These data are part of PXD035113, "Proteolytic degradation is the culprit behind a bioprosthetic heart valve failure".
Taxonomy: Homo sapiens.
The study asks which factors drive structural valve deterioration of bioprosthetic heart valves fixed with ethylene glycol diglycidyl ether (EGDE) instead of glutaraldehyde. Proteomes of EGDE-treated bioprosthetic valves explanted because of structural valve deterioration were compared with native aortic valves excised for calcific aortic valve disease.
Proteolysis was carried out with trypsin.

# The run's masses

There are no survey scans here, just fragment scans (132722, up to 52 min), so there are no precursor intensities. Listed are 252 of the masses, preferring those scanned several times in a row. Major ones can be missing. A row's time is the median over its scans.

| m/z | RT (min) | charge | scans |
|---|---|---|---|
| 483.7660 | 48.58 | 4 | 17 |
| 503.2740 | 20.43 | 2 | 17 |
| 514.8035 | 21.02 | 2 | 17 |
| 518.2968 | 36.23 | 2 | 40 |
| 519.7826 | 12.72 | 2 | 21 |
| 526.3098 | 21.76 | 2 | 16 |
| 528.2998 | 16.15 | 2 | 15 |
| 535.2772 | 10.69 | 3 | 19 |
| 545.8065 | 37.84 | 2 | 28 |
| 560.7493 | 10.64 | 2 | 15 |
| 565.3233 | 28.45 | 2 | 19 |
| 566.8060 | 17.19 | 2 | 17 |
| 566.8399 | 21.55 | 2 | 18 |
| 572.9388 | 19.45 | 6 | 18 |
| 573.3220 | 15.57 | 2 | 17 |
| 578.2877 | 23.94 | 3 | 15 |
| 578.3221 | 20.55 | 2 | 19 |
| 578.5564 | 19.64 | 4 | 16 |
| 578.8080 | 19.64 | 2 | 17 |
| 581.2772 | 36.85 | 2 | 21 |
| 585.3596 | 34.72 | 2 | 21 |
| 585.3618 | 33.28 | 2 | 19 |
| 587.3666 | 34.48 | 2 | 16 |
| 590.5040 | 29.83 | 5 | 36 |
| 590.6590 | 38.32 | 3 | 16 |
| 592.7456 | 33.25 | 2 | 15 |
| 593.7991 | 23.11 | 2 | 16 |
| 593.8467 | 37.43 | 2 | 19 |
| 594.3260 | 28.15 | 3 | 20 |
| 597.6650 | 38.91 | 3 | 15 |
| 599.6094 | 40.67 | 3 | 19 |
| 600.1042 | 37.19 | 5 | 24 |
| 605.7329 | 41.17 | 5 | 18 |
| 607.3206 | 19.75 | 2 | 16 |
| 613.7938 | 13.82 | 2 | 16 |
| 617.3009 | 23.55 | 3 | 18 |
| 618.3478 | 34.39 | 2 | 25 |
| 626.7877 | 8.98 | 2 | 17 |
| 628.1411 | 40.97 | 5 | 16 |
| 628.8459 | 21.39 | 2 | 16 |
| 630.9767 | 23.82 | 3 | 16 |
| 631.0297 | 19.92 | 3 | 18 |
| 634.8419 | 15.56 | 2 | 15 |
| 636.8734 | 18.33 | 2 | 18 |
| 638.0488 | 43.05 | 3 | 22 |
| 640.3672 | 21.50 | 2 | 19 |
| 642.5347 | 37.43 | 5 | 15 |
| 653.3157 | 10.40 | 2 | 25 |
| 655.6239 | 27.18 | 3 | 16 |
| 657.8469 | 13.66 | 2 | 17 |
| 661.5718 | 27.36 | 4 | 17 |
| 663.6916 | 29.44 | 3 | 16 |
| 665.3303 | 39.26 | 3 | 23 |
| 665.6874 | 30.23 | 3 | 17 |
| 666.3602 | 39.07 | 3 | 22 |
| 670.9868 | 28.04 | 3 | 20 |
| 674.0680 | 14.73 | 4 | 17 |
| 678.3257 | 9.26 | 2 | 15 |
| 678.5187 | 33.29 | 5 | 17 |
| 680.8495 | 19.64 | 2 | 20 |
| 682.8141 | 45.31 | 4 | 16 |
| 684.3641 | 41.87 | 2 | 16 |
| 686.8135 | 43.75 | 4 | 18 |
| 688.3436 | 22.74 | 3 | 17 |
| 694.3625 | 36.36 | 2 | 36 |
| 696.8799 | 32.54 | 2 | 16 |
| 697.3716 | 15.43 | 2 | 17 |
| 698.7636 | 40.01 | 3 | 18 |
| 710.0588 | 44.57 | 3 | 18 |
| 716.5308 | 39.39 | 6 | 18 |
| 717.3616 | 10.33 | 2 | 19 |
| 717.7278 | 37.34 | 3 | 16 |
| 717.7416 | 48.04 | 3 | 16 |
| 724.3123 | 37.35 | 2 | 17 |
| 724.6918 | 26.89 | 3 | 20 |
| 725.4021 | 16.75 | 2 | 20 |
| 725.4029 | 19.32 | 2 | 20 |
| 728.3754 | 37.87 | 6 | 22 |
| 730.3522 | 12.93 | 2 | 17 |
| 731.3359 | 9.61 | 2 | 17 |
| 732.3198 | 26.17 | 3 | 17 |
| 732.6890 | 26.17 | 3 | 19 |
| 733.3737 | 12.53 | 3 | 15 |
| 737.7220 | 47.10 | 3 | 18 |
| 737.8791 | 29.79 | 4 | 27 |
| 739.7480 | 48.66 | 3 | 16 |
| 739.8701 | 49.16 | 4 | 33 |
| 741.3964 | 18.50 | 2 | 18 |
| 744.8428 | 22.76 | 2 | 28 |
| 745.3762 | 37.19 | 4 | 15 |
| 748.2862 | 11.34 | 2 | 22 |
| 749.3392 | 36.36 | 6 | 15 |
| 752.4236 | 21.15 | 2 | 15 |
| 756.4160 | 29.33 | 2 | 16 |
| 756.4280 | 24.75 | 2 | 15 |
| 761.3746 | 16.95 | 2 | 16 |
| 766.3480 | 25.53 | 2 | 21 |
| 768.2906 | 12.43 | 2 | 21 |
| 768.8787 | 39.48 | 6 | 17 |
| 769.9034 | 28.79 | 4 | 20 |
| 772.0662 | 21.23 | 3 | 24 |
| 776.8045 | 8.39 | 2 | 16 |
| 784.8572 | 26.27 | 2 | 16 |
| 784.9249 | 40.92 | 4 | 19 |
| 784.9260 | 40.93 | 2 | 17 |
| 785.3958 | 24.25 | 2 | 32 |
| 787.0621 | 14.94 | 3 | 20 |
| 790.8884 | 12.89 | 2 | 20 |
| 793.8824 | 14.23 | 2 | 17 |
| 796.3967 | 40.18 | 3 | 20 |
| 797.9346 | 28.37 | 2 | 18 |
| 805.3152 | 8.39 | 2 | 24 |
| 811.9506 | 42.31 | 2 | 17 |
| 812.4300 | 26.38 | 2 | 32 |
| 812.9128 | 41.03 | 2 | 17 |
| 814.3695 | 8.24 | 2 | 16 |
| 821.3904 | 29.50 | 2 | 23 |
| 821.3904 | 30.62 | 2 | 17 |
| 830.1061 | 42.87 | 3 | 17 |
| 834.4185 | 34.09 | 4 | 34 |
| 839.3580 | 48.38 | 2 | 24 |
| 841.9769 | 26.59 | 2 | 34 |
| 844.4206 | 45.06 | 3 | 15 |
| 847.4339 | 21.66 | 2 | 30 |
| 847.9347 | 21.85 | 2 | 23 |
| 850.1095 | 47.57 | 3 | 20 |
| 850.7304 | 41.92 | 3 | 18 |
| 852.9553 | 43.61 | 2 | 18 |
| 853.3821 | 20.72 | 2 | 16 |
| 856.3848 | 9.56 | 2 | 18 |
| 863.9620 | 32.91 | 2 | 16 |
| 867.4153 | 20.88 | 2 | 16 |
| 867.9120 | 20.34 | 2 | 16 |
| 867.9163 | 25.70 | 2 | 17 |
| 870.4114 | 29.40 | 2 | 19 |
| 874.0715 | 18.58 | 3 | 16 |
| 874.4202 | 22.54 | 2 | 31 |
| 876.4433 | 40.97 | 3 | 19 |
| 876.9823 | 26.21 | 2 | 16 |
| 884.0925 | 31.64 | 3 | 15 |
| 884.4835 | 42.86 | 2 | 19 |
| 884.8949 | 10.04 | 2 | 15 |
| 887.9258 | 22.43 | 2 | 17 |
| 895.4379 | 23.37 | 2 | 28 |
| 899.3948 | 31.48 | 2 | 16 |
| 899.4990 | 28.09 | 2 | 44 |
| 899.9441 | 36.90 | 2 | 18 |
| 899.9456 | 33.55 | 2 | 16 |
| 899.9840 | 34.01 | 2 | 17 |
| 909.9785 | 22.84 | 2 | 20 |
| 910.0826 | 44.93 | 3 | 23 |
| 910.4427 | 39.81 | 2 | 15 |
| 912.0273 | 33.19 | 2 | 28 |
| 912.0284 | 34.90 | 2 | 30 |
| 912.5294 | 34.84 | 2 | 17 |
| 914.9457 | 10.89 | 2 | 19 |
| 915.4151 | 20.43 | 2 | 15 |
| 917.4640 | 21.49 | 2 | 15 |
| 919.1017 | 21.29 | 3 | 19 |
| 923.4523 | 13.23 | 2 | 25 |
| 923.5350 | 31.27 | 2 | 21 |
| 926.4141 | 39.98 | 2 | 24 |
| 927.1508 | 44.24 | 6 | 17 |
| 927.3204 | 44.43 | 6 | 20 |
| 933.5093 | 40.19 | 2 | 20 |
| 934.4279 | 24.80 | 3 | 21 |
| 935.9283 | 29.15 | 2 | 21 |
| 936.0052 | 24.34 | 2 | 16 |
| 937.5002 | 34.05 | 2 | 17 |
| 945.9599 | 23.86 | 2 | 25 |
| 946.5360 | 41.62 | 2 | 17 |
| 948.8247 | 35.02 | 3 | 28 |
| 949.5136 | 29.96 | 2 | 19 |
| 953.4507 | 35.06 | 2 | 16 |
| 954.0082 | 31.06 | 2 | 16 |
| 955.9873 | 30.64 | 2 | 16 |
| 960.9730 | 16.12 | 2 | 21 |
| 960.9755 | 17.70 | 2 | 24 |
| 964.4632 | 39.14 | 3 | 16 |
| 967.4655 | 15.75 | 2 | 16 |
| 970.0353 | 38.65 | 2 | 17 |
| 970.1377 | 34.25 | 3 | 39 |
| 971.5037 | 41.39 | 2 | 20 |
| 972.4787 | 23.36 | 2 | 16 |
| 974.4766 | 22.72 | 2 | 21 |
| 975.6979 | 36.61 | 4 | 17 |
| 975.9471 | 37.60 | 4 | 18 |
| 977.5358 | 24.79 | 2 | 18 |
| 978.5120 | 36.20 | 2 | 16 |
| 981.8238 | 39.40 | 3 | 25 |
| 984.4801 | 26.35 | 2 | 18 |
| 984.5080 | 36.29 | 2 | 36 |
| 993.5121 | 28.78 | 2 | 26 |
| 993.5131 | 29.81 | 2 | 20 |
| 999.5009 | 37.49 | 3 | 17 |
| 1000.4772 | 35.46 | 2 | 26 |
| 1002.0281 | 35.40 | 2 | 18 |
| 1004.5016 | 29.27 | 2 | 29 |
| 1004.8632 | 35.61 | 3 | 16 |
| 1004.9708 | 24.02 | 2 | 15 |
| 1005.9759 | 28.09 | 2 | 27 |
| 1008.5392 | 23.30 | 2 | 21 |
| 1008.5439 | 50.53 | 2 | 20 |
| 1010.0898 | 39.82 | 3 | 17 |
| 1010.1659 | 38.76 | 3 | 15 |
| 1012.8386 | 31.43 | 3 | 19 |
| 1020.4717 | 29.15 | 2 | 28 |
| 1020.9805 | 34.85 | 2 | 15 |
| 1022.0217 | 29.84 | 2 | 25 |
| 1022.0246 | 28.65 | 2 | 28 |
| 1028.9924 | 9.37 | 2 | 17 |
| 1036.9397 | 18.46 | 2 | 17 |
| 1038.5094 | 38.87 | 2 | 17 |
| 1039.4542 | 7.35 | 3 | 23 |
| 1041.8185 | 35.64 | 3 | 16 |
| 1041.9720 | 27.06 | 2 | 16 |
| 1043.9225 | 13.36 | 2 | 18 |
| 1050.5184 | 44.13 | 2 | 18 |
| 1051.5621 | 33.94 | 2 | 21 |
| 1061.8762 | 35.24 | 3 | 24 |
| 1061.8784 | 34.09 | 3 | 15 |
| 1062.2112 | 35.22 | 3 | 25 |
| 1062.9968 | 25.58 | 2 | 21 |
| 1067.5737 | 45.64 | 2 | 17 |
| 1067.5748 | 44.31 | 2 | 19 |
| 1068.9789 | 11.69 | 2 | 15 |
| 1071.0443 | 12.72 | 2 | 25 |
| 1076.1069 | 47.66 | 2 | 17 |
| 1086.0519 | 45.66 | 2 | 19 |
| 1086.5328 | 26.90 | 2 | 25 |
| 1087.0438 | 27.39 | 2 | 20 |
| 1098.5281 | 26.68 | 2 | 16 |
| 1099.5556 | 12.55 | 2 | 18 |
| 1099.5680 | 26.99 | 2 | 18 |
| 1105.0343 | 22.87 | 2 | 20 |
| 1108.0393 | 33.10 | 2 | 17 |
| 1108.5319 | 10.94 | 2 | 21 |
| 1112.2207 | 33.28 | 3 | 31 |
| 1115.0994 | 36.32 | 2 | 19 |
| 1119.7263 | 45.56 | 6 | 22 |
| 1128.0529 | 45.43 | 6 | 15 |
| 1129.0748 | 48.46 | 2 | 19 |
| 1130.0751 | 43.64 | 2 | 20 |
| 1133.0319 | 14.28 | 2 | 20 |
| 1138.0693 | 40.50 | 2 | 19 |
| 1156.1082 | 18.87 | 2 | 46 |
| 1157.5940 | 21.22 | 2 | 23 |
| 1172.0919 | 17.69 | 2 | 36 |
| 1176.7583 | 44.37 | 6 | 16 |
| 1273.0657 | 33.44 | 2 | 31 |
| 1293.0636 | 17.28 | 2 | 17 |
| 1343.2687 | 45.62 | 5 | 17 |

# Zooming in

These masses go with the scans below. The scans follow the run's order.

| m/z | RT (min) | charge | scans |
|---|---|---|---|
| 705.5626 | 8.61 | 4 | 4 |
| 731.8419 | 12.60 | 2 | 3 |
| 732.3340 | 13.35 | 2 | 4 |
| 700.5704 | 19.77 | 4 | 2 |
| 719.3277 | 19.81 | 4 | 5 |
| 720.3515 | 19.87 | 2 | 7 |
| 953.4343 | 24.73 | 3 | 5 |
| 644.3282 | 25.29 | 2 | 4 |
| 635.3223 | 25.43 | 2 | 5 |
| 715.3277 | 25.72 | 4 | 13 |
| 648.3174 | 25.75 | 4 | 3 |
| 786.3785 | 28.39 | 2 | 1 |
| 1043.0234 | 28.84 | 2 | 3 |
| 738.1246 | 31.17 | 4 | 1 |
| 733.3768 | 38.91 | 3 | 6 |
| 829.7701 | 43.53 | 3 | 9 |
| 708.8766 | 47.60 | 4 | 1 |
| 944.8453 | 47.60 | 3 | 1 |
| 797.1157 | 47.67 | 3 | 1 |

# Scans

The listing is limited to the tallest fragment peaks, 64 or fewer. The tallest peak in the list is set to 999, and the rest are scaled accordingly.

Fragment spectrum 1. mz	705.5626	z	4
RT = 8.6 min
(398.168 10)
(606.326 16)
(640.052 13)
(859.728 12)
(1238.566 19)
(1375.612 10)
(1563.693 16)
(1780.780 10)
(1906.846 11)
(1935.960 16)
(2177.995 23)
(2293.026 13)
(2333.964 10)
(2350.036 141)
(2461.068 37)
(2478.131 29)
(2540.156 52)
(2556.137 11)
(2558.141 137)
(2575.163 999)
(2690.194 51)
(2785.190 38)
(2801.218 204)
Interpretation: EDPQEM(+15.99)PHSPLGSMPEIRDNSPEPN (10%); else SDGEMMIAPWPTQAGDPSSGKGSSSGGQP (10%); else EDPQEMPHSPLGSM(+15.99)PEIRDNSPEPN (10%)
Peak annotations (best match): y21 at 2350.036; b22 at 2461.068; y22 at 2478.131; y23-NH3 at 2558.141; y23 at 2575.163; y24 at 2690.194

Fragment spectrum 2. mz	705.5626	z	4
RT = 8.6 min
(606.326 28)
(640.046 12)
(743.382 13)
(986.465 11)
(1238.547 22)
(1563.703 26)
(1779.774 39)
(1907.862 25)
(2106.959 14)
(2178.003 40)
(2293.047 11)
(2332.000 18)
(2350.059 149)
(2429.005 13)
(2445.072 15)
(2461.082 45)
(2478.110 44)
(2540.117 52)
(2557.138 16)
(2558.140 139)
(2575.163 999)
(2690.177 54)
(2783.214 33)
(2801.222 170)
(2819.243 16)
Interpretation: no confident match

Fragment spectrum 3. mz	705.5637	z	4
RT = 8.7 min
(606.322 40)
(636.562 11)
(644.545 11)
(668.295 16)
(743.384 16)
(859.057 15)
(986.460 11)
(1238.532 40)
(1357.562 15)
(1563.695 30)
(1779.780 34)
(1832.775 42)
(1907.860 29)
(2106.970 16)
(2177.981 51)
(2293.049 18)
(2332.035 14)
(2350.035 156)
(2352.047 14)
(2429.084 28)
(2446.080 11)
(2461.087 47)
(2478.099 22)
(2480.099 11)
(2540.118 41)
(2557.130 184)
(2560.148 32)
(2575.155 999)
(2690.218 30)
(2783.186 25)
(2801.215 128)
Interpretation: unknown

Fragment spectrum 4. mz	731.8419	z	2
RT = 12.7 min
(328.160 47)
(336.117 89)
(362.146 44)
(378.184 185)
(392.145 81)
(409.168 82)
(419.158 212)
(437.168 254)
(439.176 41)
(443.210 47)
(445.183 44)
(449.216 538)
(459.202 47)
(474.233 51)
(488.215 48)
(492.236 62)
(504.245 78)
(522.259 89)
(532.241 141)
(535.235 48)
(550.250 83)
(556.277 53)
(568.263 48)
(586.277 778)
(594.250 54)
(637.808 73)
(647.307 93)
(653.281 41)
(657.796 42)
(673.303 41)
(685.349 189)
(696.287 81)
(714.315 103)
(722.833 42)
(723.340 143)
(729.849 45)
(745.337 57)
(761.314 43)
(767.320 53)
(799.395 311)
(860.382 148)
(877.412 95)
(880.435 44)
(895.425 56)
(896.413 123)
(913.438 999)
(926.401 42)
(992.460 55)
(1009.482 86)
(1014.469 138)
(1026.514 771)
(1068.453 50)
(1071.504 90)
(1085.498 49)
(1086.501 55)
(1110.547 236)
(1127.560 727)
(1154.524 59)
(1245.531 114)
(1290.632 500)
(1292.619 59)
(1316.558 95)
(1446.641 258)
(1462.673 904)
Interpretation: GDYTLNNVHAC(+57.02)AK (99%)
Peak annotations: int(NNV) at 328.160; b3 at 336.117; y3 at 378.184; b4-H2O at 419.158; b4 at 437.168; y4 at 449.216; a5 at 522.259; b5-H2O at 532.241; b5 at 550.250; y5 at 586.277; y6 at 685.349; parent-H2O++ at 722.833; parent-NH3++ at 723.340; b7-NH3 at 761.314; y7 at 799.395; b8-NH3 at 860.382; b8 at 877.412; y8-NH3 at 896.413; y8 at 913.438; y9-NH3 at 1009.482; b9 at 1014.469; y9 at 1026.514; b10 at 1085.498; b10 iso1 at 1086.501; y10-NH3 at 1110.547; y10 at 1127.560; b11 at 1245.531; y11 at 1290.632; b12 at 1316.558; parent at 1462.673

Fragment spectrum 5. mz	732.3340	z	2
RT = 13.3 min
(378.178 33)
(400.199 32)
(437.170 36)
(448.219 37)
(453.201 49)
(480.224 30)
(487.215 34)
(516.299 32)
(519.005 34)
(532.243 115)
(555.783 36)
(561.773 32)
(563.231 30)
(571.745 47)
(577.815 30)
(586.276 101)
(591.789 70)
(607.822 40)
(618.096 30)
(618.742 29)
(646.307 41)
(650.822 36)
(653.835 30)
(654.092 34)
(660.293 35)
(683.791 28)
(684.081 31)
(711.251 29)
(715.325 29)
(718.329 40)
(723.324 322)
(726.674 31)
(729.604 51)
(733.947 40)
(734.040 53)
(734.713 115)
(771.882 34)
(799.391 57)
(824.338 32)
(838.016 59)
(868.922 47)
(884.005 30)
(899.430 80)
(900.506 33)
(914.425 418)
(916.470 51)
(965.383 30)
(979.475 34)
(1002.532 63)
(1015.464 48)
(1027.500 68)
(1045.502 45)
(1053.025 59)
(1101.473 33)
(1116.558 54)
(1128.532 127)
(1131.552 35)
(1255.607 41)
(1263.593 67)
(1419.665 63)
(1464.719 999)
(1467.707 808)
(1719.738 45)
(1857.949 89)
Compared with scan 4, the neutral mass is about 0.98 Da heavier. Recurring here: that scan's b4, y3, y5 and y7. Moved by the same mass: scan 4's b9 to 1015.464, y8 to 914.425, y9 to 1027.500, y10 to 1128.532.
Interpretation: GDYTLN(+0.98)NVHAC(+57.02)AK (99%)
Peak annotations: y3 at 378.178; y7++ at 400.199; b4 at 437.170; b5-H2O at 532.243; y5 at 586.276; y11++ at 646.307; parent-H2O++ at 723.324; y7 at 799.391; y8 at 914.425; b9 at 1015.464; y9 at 1027.500; y10 at 1128.532

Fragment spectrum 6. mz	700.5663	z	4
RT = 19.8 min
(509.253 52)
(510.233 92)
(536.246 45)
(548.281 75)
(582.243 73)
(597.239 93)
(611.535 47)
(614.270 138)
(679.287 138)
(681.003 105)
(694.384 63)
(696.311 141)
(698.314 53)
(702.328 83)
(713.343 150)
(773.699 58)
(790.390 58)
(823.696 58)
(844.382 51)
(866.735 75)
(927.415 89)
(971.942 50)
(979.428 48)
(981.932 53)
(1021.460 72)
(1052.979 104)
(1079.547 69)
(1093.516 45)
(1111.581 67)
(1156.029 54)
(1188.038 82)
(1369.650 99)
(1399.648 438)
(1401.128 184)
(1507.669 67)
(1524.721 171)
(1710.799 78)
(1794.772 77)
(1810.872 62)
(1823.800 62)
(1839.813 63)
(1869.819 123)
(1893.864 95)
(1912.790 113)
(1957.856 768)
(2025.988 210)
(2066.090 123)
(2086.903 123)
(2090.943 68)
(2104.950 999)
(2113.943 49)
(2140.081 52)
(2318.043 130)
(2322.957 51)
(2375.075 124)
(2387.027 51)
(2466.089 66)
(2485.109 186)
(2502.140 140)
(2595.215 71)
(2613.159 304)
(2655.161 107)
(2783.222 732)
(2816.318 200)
Interpretation: unknown

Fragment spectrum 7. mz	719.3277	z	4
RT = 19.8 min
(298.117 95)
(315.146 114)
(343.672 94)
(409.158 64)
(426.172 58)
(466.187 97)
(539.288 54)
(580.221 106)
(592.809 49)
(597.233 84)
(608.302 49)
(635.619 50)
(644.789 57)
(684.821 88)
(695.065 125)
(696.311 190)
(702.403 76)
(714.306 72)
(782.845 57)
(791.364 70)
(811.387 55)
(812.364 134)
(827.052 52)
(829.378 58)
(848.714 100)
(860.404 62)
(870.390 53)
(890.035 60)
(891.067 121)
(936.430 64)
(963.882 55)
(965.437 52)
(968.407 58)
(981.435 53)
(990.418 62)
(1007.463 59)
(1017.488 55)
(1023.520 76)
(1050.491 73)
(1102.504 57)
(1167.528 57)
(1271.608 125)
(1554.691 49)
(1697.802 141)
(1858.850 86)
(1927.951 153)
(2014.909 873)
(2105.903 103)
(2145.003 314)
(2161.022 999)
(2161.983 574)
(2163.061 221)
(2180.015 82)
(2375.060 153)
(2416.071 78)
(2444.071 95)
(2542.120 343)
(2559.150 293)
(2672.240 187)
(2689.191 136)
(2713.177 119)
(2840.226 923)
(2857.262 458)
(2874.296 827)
Interpretation: WQQGNVFSC(+57.02)SVM(+15.99)HEALH(+57.02)NHYTQK (10%); else WQQGNVFSC(+57.02)SVM(+15.99)HEALHNH(+57.02)YTQK (10%); else WQQGNVFSC(+57.02)SVM(+15.99)H(+57.02)EALHNHYTQK (10%)
Same sequence; the site is what is uncertain.
Peak annotations (best match): b2-NH3 at 298.117; b2 at 315.146; b3-NH3 at 426.172; y4 at 539.288; b5-NH3 at 597.233; b6-NH3 at 696.311; y12-NH3++ at 782.845; y12++ at 791.364; b7 at 860.404; y16 at 2014.909; y17 at 2161.983; y19 at 2375.060; y21-H2O at 2542.120; parent at 2874.296

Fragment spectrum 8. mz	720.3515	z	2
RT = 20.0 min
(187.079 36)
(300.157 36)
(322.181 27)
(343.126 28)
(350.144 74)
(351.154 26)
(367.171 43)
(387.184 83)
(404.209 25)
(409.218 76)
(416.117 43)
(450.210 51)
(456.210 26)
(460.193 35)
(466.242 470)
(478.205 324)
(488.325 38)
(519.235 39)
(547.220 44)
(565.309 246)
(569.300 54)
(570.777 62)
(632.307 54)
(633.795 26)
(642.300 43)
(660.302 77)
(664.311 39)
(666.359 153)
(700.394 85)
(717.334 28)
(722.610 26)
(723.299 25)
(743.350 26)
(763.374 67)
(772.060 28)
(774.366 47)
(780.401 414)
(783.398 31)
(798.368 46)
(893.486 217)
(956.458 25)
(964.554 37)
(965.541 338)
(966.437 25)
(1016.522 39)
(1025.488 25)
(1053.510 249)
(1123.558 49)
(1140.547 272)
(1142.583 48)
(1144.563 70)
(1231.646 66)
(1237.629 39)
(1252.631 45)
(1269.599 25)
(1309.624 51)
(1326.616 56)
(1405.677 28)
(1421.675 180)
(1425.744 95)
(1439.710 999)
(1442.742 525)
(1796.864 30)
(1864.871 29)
Interpretation: LGESC(+57.02)INTVGSFR (99%)
Peak annotations: b3 at 300.157; b4 at 387.184; y3 at 409.218; y4 at 466.242; b5 at 547.220; y5 at 565.309; y10++ at 570.777; a6 at 632.307; b6-H2O at 642.300; b6 at 660.302; y6 at 666.359; y7-NH3 at 763.374; y7 at 780.401; y8 at 893.486; b9-H2O at 956.458; y9 at 1053.510; y10 at 1140.547; y11 at 1269.599; y12 at 1326.616

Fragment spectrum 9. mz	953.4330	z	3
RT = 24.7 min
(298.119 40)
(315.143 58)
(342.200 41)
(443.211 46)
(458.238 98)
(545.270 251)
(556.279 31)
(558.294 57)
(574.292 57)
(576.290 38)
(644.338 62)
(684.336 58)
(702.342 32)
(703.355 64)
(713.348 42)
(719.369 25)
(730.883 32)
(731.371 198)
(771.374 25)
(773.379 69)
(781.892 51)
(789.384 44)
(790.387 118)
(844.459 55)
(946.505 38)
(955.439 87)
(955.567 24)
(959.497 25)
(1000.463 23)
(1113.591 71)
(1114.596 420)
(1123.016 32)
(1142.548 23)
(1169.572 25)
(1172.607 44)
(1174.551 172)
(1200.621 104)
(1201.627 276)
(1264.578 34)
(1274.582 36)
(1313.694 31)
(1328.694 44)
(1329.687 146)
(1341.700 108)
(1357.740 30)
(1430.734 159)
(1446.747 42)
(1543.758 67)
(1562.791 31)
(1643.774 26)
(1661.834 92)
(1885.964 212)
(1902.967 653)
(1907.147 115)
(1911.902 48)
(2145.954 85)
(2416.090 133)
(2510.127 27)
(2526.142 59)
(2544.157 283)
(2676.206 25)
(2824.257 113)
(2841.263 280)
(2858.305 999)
Interpretation: WQQGNVFSC(+57.02)SVM(+57.02)HEALHNHYTQK (15%); else WQQGNVFSC(+57.02)SVMH(+57.02)EALHNHYTQK (10%); else WQQGNVFSC(+57.02)SVMHE(+57.02)ALHNHYTQK (5%); else WQQGNVFSC(+57.02)SVMHEALH(+57.02)NHYTQK (5%)
Same sequence; the site is what is uncertain.
Peak annotations (best match): b2-NH3 at 298.119; b2 at 315.143; b3 at 443.211; y9++ at 556.279; b6 at 713.348; y6 at 790.387; y18++ at 1123.016; y17 at 2145.954; y20 at 2416.090; y21-H2O at 2526.142; y21 at 2544.157

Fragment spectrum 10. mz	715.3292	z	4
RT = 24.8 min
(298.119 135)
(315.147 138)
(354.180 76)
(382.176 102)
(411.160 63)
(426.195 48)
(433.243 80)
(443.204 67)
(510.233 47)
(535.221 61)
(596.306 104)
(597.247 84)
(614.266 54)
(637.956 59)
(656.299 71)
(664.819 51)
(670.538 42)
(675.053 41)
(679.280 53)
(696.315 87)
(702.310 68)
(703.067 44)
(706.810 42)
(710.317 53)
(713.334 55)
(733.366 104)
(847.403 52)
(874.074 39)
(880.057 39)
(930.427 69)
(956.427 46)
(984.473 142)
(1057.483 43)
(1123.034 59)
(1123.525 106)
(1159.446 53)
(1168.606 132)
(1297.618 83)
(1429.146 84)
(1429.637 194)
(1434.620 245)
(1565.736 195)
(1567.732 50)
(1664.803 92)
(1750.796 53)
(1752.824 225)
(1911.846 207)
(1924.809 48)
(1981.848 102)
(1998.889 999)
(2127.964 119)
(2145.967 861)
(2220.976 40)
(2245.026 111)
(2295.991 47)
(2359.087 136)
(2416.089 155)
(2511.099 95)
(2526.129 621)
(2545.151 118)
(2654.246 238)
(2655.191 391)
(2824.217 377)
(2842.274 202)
Interpretation: unknown

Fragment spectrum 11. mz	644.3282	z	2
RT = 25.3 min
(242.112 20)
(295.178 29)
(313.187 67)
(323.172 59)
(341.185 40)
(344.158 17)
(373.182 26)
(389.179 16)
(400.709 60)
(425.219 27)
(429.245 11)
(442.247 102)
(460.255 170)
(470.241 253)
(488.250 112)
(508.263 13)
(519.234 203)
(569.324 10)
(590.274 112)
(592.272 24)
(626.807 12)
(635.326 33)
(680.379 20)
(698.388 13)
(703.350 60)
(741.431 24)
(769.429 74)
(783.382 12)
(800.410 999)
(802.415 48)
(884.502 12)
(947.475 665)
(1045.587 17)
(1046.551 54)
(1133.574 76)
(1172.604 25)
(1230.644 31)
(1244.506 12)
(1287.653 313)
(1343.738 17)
Interpretation: GPSVFPLAPC(+57.02)SR (99%)
Peak annotations: b3 at 242.112; a4 at 313.187; b4-H2O at 323.172; b4 at 341.185; y7++ at 400.709; a5 at 460.255; b5-H2O at 470.241; b5 at 488.250; y4 at 519.234; y5 at 590.274; parent-H2O++ at 635.326; b7-H2O at 680.379; b7 at 698.388; y6 at 703.350; a8 at 741.431; b8 at 769.429; y7-NH3 at 783.382; y7 at 800.410; y8 at 947.475; y9 at 1046.551; y10 at 1133.574; y11 at 1230.644; parent at 1287.653

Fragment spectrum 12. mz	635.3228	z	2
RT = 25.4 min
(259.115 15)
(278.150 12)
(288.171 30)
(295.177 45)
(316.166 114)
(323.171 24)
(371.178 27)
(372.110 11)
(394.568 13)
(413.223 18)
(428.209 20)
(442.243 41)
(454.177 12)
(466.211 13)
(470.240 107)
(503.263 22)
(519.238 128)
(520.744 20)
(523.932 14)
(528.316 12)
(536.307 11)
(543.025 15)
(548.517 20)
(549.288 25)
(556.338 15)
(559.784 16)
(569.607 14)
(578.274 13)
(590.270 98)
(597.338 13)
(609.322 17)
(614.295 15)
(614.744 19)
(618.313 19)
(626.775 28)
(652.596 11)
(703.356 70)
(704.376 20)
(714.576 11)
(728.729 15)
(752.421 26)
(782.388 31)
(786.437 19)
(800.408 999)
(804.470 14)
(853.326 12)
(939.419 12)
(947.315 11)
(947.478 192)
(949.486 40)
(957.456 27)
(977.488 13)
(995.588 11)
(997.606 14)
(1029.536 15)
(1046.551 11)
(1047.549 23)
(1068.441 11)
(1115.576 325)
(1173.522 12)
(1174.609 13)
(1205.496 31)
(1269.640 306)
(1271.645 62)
Compared with scan 11, this peptide measures about 18.01 Da lighter. The peaks in common include scan 11's y4, y5, y6, y7, y8 and y9. Moved by the same mass: scan 11's b4 to 323.171, b5 to 470.240, y10 to 1115.576.
Interpretation: GPS(-18.01)VFPLAPC(+57.02)SR (90%)
Peak annotations: a4 at 295.177; int(S(-18.01)VF) at 316.166; b4 at 323.171; a5 at 442.243; b5 at 470.240; y4 at 519.238; b6-H2O at 549.288; y5 at 590.270; y6 at 703.356; y7 at 800.408; y8 at 947.478; y9 at 1046.551; y10 at 1115.576; parent at 1269.640

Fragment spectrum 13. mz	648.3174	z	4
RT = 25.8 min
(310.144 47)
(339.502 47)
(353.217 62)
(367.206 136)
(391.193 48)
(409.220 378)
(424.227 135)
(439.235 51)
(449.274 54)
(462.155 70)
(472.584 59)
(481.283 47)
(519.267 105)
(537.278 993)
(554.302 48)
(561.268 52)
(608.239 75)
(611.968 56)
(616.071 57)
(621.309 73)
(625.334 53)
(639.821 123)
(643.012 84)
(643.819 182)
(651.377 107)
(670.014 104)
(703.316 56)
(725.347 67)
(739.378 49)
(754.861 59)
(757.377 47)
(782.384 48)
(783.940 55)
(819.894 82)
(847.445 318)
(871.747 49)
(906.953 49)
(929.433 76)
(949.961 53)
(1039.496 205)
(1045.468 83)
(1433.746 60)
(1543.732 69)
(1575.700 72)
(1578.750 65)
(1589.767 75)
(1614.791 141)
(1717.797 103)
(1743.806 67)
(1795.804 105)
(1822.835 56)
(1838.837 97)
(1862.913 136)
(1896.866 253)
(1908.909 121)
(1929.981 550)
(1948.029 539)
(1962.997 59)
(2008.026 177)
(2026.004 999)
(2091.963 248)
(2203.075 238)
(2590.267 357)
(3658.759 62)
Interpretation: EKLQEEMLQREEAENT(-18.01)LQSFR (40%)
Peak annotations: b3-H2O at 353.217; y6++ at 367.206; y3 at 409.220; y7++ at 424.227; b4-H2O at 481.283; y4-H2O at 519.267; y4 at 537.278; y15+++ at 611.968; parent-H2O++++ at 643.819; b6 at 757.377; y7 at 847.445; b15++ at 929.433; b12 at 1543.732; y13 at 1589.767; b13 at 1614.791; b14 at 1743.806; y17 at 2091.963; parent at 2590.267

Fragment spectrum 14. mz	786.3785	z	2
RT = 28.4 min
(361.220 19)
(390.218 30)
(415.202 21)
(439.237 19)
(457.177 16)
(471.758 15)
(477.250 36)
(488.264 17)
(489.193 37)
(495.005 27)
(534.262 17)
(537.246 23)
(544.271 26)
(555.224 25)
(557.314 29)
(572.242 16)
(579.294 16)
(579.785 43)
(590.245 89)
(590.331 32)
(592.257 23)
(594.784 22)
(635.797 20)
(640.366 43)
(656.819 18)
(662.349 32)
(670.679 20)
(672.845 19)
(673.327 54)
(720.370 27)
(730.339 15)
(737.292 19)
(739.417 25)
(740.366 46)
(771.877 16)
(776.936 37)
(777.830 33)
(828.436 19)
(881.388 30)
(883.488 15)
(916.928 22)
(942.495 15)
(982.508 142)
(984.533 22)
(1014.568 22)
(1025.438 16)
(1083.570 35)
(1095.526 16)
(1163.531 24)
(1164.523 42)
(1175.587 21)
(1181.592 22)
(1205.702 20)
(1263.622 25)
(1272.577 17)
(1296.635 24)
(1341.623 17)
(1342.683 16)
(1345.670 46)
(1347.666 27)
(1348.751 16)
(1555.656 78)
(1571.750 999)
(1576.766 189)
Interpretation: PEFDTPGHTLSWGK (99%)
Peak annotations: y3 at 390.218; y4 at 477.250; b4 at 489.193; b5-H2O at 572.242; b5 at 590.245; y5 at 590.331; y12++ at 673.327; y7 at 828.436; b8 at 881.388; y9 at 982.508; y10 at 1083.570; b10 at 1095.526; b11-H2O at 1164.523; y12 at 1345.670; parent at 1571.750

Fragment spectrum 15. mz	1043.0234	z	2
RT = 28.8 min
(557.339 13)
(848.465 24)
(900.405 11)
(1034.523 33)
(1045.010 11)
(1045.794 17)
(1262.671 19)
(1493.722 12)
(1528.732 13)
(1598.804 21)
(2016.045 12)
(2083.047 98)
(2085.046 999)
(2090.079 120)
Interpretation: ASQSISSYLNWYQQKPGK (60%)
Peak annotations: y5 at 557.339; y7 at 848.465; y8 at 1034.523; b13 at 1528.732; y13 at 1598.804; parent at 2085.046

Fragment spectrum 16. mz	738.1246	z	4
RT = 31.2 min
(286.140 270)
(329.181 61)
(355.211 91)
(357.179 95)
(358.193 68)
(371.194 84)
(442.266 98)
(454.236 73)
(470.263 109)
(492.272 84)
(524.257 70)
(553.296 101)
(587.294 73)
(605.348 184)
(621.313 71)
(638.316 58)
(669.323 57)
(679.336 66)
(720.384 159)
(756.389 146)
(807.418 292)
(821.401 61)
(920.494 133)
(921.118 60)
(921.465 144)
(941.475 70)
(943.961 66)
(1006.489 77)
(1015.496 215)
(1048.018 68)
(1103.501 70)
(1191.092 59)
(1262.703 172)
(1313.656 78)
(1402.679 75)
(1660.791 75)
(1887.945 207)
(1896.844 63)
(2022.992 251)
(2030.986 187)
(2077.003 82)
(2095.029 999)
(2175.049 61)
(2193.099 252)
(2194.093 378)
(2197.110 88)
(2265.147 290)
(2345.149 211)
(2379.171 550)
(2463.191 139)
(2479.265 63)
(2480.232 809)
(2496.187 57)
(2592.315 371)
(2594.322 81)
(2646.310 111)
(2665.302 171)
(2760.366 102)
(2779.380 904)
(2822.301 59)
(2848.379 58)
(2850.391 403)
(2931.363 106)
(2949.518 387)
Interpretation: no confident match

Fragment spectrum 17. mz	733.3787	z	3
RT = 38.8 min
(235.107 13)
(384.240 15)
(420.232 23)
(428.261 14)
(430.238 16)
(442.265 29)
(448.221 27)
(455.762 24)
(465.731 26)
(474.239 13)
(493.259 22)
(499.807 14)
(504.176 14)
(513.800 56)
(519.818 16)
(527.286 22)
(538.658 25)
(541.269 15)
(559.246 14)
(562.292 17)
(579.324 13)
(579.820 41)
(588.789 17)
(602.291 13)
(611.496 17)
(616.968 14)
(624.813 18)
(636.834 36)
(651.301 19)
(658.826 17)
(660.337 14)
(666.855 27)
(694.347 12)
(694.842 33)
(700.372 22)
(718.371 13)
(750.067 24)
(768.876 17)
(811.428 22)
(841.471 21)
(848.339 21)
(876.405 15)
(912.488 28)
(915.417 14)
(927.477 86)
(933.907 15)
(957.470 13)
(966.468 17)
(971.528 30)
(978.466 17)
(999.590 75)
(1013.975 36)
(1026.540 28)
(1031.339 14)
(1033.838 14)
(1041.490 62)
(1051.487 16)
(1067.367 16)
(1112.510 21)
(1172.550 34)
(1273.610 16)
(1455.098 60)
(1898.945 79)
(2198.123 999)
Interpretation: ATKEQLK(+57.02)AVMDDFAAFVEK (30%)
Peak annotations: b7-NH3++ at 420.232; b4 at 430.238; b8-NH3++ at 455.762; b9++ at 513.800; b5-NH3 at 541.269; b10++ at 579.324; b11++ at 636.834; b12++ at 694.347; y7 at 811.428; y9 at 1041.490; y10 at 1172.550; parent at 2198.123

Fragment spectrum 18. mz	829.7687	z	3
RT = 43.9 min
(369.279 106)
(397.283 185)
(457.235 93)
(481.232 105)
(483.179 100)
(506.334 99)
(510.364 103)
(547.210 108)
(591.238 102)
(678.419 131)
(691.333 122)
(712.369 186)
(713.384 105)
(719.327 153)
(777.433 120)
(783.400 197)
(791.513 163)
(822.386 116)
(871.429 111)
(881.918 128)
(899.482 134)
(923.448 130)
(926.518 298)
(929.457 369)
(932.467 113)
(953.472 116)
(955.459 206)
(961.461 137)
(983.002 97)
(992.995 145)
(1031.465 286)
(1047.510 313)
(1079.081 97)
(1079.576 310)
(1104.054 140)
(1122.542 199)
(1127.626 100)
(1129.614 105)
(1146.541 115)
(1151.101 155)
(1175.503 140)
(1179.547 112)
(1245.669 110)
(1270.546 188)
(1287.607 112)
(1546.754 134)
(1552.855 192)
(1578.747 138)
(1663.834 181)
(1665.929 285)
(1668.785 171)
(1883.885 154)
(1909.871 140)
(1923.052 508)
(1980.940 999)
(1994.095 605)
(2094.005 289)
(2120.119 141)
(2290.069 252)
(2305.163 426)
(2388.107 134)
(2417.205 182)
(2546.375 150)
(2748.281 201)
Interpretation: ADGSYAAWLSRGSSTWLTAFVLK (90%)
Peak annotations: y4 at 506.334; b6-H2O at 547.210; y6 at 678.419; y7 at 791.513; y16++ at 926.518; y19++ at 1079.081; y21++ at 1151.101; y14 at 1552.855; y15 at 1665.929; y17 at 1923.052; y18 at 1994.095

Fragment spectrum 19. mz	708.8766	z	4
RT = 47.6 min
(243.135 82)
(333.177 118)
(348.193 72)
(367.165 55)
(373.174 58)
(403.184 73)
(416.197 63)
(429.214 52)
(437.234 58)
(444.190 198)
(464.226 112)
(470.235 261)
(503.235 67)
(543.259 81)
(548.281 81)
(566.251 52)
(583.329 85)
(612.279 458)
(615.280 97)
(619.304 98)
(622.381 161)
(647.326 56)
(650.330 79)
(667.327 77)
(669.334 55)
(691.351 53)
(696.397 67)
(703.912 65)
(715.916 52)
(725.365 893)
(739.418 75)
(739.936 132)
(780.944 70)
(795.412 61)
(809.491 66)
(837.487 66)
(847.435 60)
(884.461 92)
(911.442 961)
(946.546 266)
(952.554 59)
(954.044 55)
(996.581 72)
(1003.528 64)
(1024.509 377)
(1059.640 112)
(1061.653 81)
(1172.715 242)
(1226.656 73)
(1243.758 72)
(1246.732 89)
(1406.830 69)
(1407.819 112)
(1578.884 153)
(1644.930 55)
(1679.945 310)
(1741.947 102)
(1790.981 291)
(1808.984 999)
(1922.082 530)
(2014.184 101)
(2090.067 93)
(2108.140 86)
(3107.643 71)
Interpretation: M(+15.99)PQAPALWIETTAYALLHLLLHEGK (75%); else MP(+15.99)QAPALWIETTAYALLHLLLHEGK (15%)
Same sequence; the site is what is uncertain.
Peak annotations (best match): int(IE) at 243.135; y3 at 333.177; int(YAL) at 348.193; int(ETTA) at 403.184; a4 at 416.197; int(WIE) at 429.214; b4 at 444.190; y4 at 470.235; b6-CH4SO at 548.281; y5 at 583.329; b6 at 612.279; y11++ at 622.381; y6 at 696.397; y12++ at 703.912; b7 at 725.365; y13++ at 739.418; y14-H2O++ at 780.944; y7 at 809.491; b8 at 911.442; y8 at 946.546; b18-H2O++ at 1003.528; b9 at 1024.509; y9 at 1059.640; y10 at 1172.715; y11 at 1243.758; y12 at 1406.830; y14 at 1578.884; y15 at 1679.945; y16-H2O at 1790.981; y16 at 1808.984; y17 at 1922.082; y18 at 2108.140

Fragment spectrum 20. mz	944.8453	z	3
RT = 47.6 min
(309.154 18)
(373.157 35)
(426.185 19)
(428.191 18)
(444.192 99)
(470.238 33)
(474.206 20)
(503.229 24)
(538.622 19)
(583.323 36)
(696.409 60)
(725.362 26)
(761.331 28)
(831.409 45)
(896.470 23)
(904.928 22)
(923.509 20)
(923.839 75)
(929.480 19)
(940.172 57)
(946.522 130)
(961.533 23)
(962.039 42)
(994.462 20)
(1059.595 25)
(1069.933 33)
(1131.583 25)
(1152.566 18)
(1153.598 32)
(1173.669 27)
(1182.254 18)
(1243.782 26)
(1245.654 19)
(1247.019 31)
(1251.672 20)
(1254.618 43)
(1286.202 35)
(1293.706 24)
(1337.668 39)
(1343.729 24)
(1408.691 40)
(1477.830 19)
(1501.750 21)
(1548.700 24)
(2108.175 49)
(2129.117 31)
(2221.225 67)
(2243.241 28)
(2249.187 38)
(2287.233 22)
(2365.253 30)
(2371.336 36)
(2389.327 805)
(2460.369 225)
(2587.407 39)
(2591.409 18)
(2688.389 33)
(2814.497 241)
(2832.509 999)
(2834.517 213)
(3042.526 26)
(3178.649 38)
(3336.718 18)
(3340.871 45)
Interpretation: M(+15.99)PQAPALWIETTAYALLHLLLHEGK (65%); else MP(+15.99)QAPALWIETTAYALLHLLLHEGK (20%)
Same sequence; the site is what is uncertain.
Peak annotations (best match): b3-CH4SO at 309.154; b3 at 373.157; b4-H2O at 426.185; b4 at 444.192; y4 at 470.238; y5 at 583.323; y6 at 696.409; b7 at 725.362; y16-NH3++ at 896.470; parent-CH4SO+++ at 923.509; y17++ at 961.533; y17++ iso1 at 962.039; b11 at 1254.618; y23-NH3++ at 1286.202; b12-H2O at 1337.668; b24++ at 1343.729; b13-H2O at 1408.691; y13 at 1477.830; y18 at 2108.175; y19 at 2221.225; y21-H2O at 2371.336; y21 at 2389.327; y22 at 2460.369; parent at 2832.509

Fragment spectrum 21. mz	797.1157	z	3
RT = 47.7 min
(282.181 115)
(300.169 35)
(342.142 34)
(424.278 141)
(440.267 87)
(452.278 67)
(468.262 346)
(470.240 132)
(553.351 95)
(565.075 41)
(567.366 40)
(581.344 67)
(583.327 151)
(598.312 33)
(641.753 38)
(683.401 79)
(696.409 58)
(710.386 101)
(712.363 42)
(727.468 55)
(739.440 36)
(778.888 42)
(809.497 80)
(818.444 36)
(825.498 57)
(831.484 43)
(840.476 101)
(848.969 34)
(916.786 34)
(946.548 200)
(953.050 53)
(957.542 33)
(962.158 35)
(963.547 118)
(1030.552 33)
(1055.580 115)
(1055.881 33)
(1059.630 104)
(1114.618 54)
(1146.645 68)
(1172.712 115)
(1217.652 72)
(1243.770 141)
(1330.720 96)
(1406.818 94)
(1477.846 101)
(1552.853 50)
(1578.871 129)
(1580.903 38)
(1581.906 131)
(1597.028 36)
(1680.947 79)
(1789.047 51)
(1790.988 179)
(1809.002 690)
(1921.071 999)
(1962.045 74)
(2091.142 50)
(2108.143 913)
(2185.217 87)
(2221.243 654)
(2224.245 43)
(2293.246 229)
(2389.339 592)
Interpretation: PALWIETTAYALLHLLLHEGK (99%)
Peak annotations: b3 at 282.181; int(LW) at 300.169; a4 at 440.267; b4 at 468.262; y4 at 470.240; a5 at 553.351; b5 at 581.344; y5 at 583.327; y6 at 696.409; b6 at 710.386; y13++ at 739.440; y7 at 809.497; y15-H2O++ at 831.484; y15++ at 840.476; y8 at 946.548; y9 at 1059.630; y20++ at 1146.645; y10 at 1172.712; y11 at 1243.770; b12 at 1330.720; y12 at 1406.818; y13 at 1477.846; y14 at 1578.871; y16-H2O at 1790.988; y16 at 1809.002; y18-NH3 at 2091.142; y18 at 2108.143; y19 at 2221.243; parent at 2389.339

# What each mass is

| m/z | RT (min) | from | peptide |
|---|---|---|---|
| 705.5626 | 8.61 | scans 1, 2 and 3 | EDPQEM(+15.99)PHSPLGSMPEIRDNSPEPN (only a guess) |
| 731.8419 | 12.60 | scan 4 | GDYTLNNVHAC(+57.02)AK |
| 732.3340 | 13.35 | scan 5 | GDYTLN(+0.98)NVHAC(+57.02)AK |
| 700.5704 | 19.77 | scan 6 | unknown |
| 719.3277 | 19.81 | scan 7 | WQQGNVFSC(+57.02)SVM(+15.99)HEALH(+57.02)NHYTQK (only a guess) |
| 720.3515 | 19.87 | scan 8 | LGESC(+57.02)INTVGSFR |
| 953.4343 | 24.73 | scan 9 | WQQGNVFSC(+57.02)SVM(+57.02)HEALHNHYTQK (only a guess) |
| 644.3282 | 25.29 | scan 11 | GPSVFPLAPC(+57.02)SR |
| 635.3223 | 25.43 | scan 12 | GPS(-18.01)VFPLAPC(+57.02)SR |
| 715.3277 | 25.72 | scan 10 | unknown |
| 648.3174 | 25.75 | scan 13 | EKLQEEMLQREEAENT(-18.01)LQSFR (only a guess) |
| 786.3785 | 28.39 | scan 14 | PEFDTPGHTLSWGK |
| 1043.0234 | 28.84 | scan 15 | ASQSISSYLNWYQQKPGK (uncertain) |
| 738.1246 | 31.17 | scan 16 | unknown |
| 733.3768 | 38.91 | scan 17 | ATKEQLK(+57.02)AVMDDFAAFVEK (only a guess) |
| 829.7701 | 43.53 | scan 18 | ADGSYAAWLSRGSSTWLTAFVLK |
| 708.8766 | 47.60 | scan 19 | M(+15.99)PQAPALWIETTAYALLHLLLHEGK (site uncertain) |
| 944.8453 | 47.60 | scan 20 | M(+15.99)PQAPALWIETTAYALLHLLLHEGK (site uncertain) |
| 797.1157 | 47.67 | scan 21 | PALWIETTAYALLHLLLHEGK |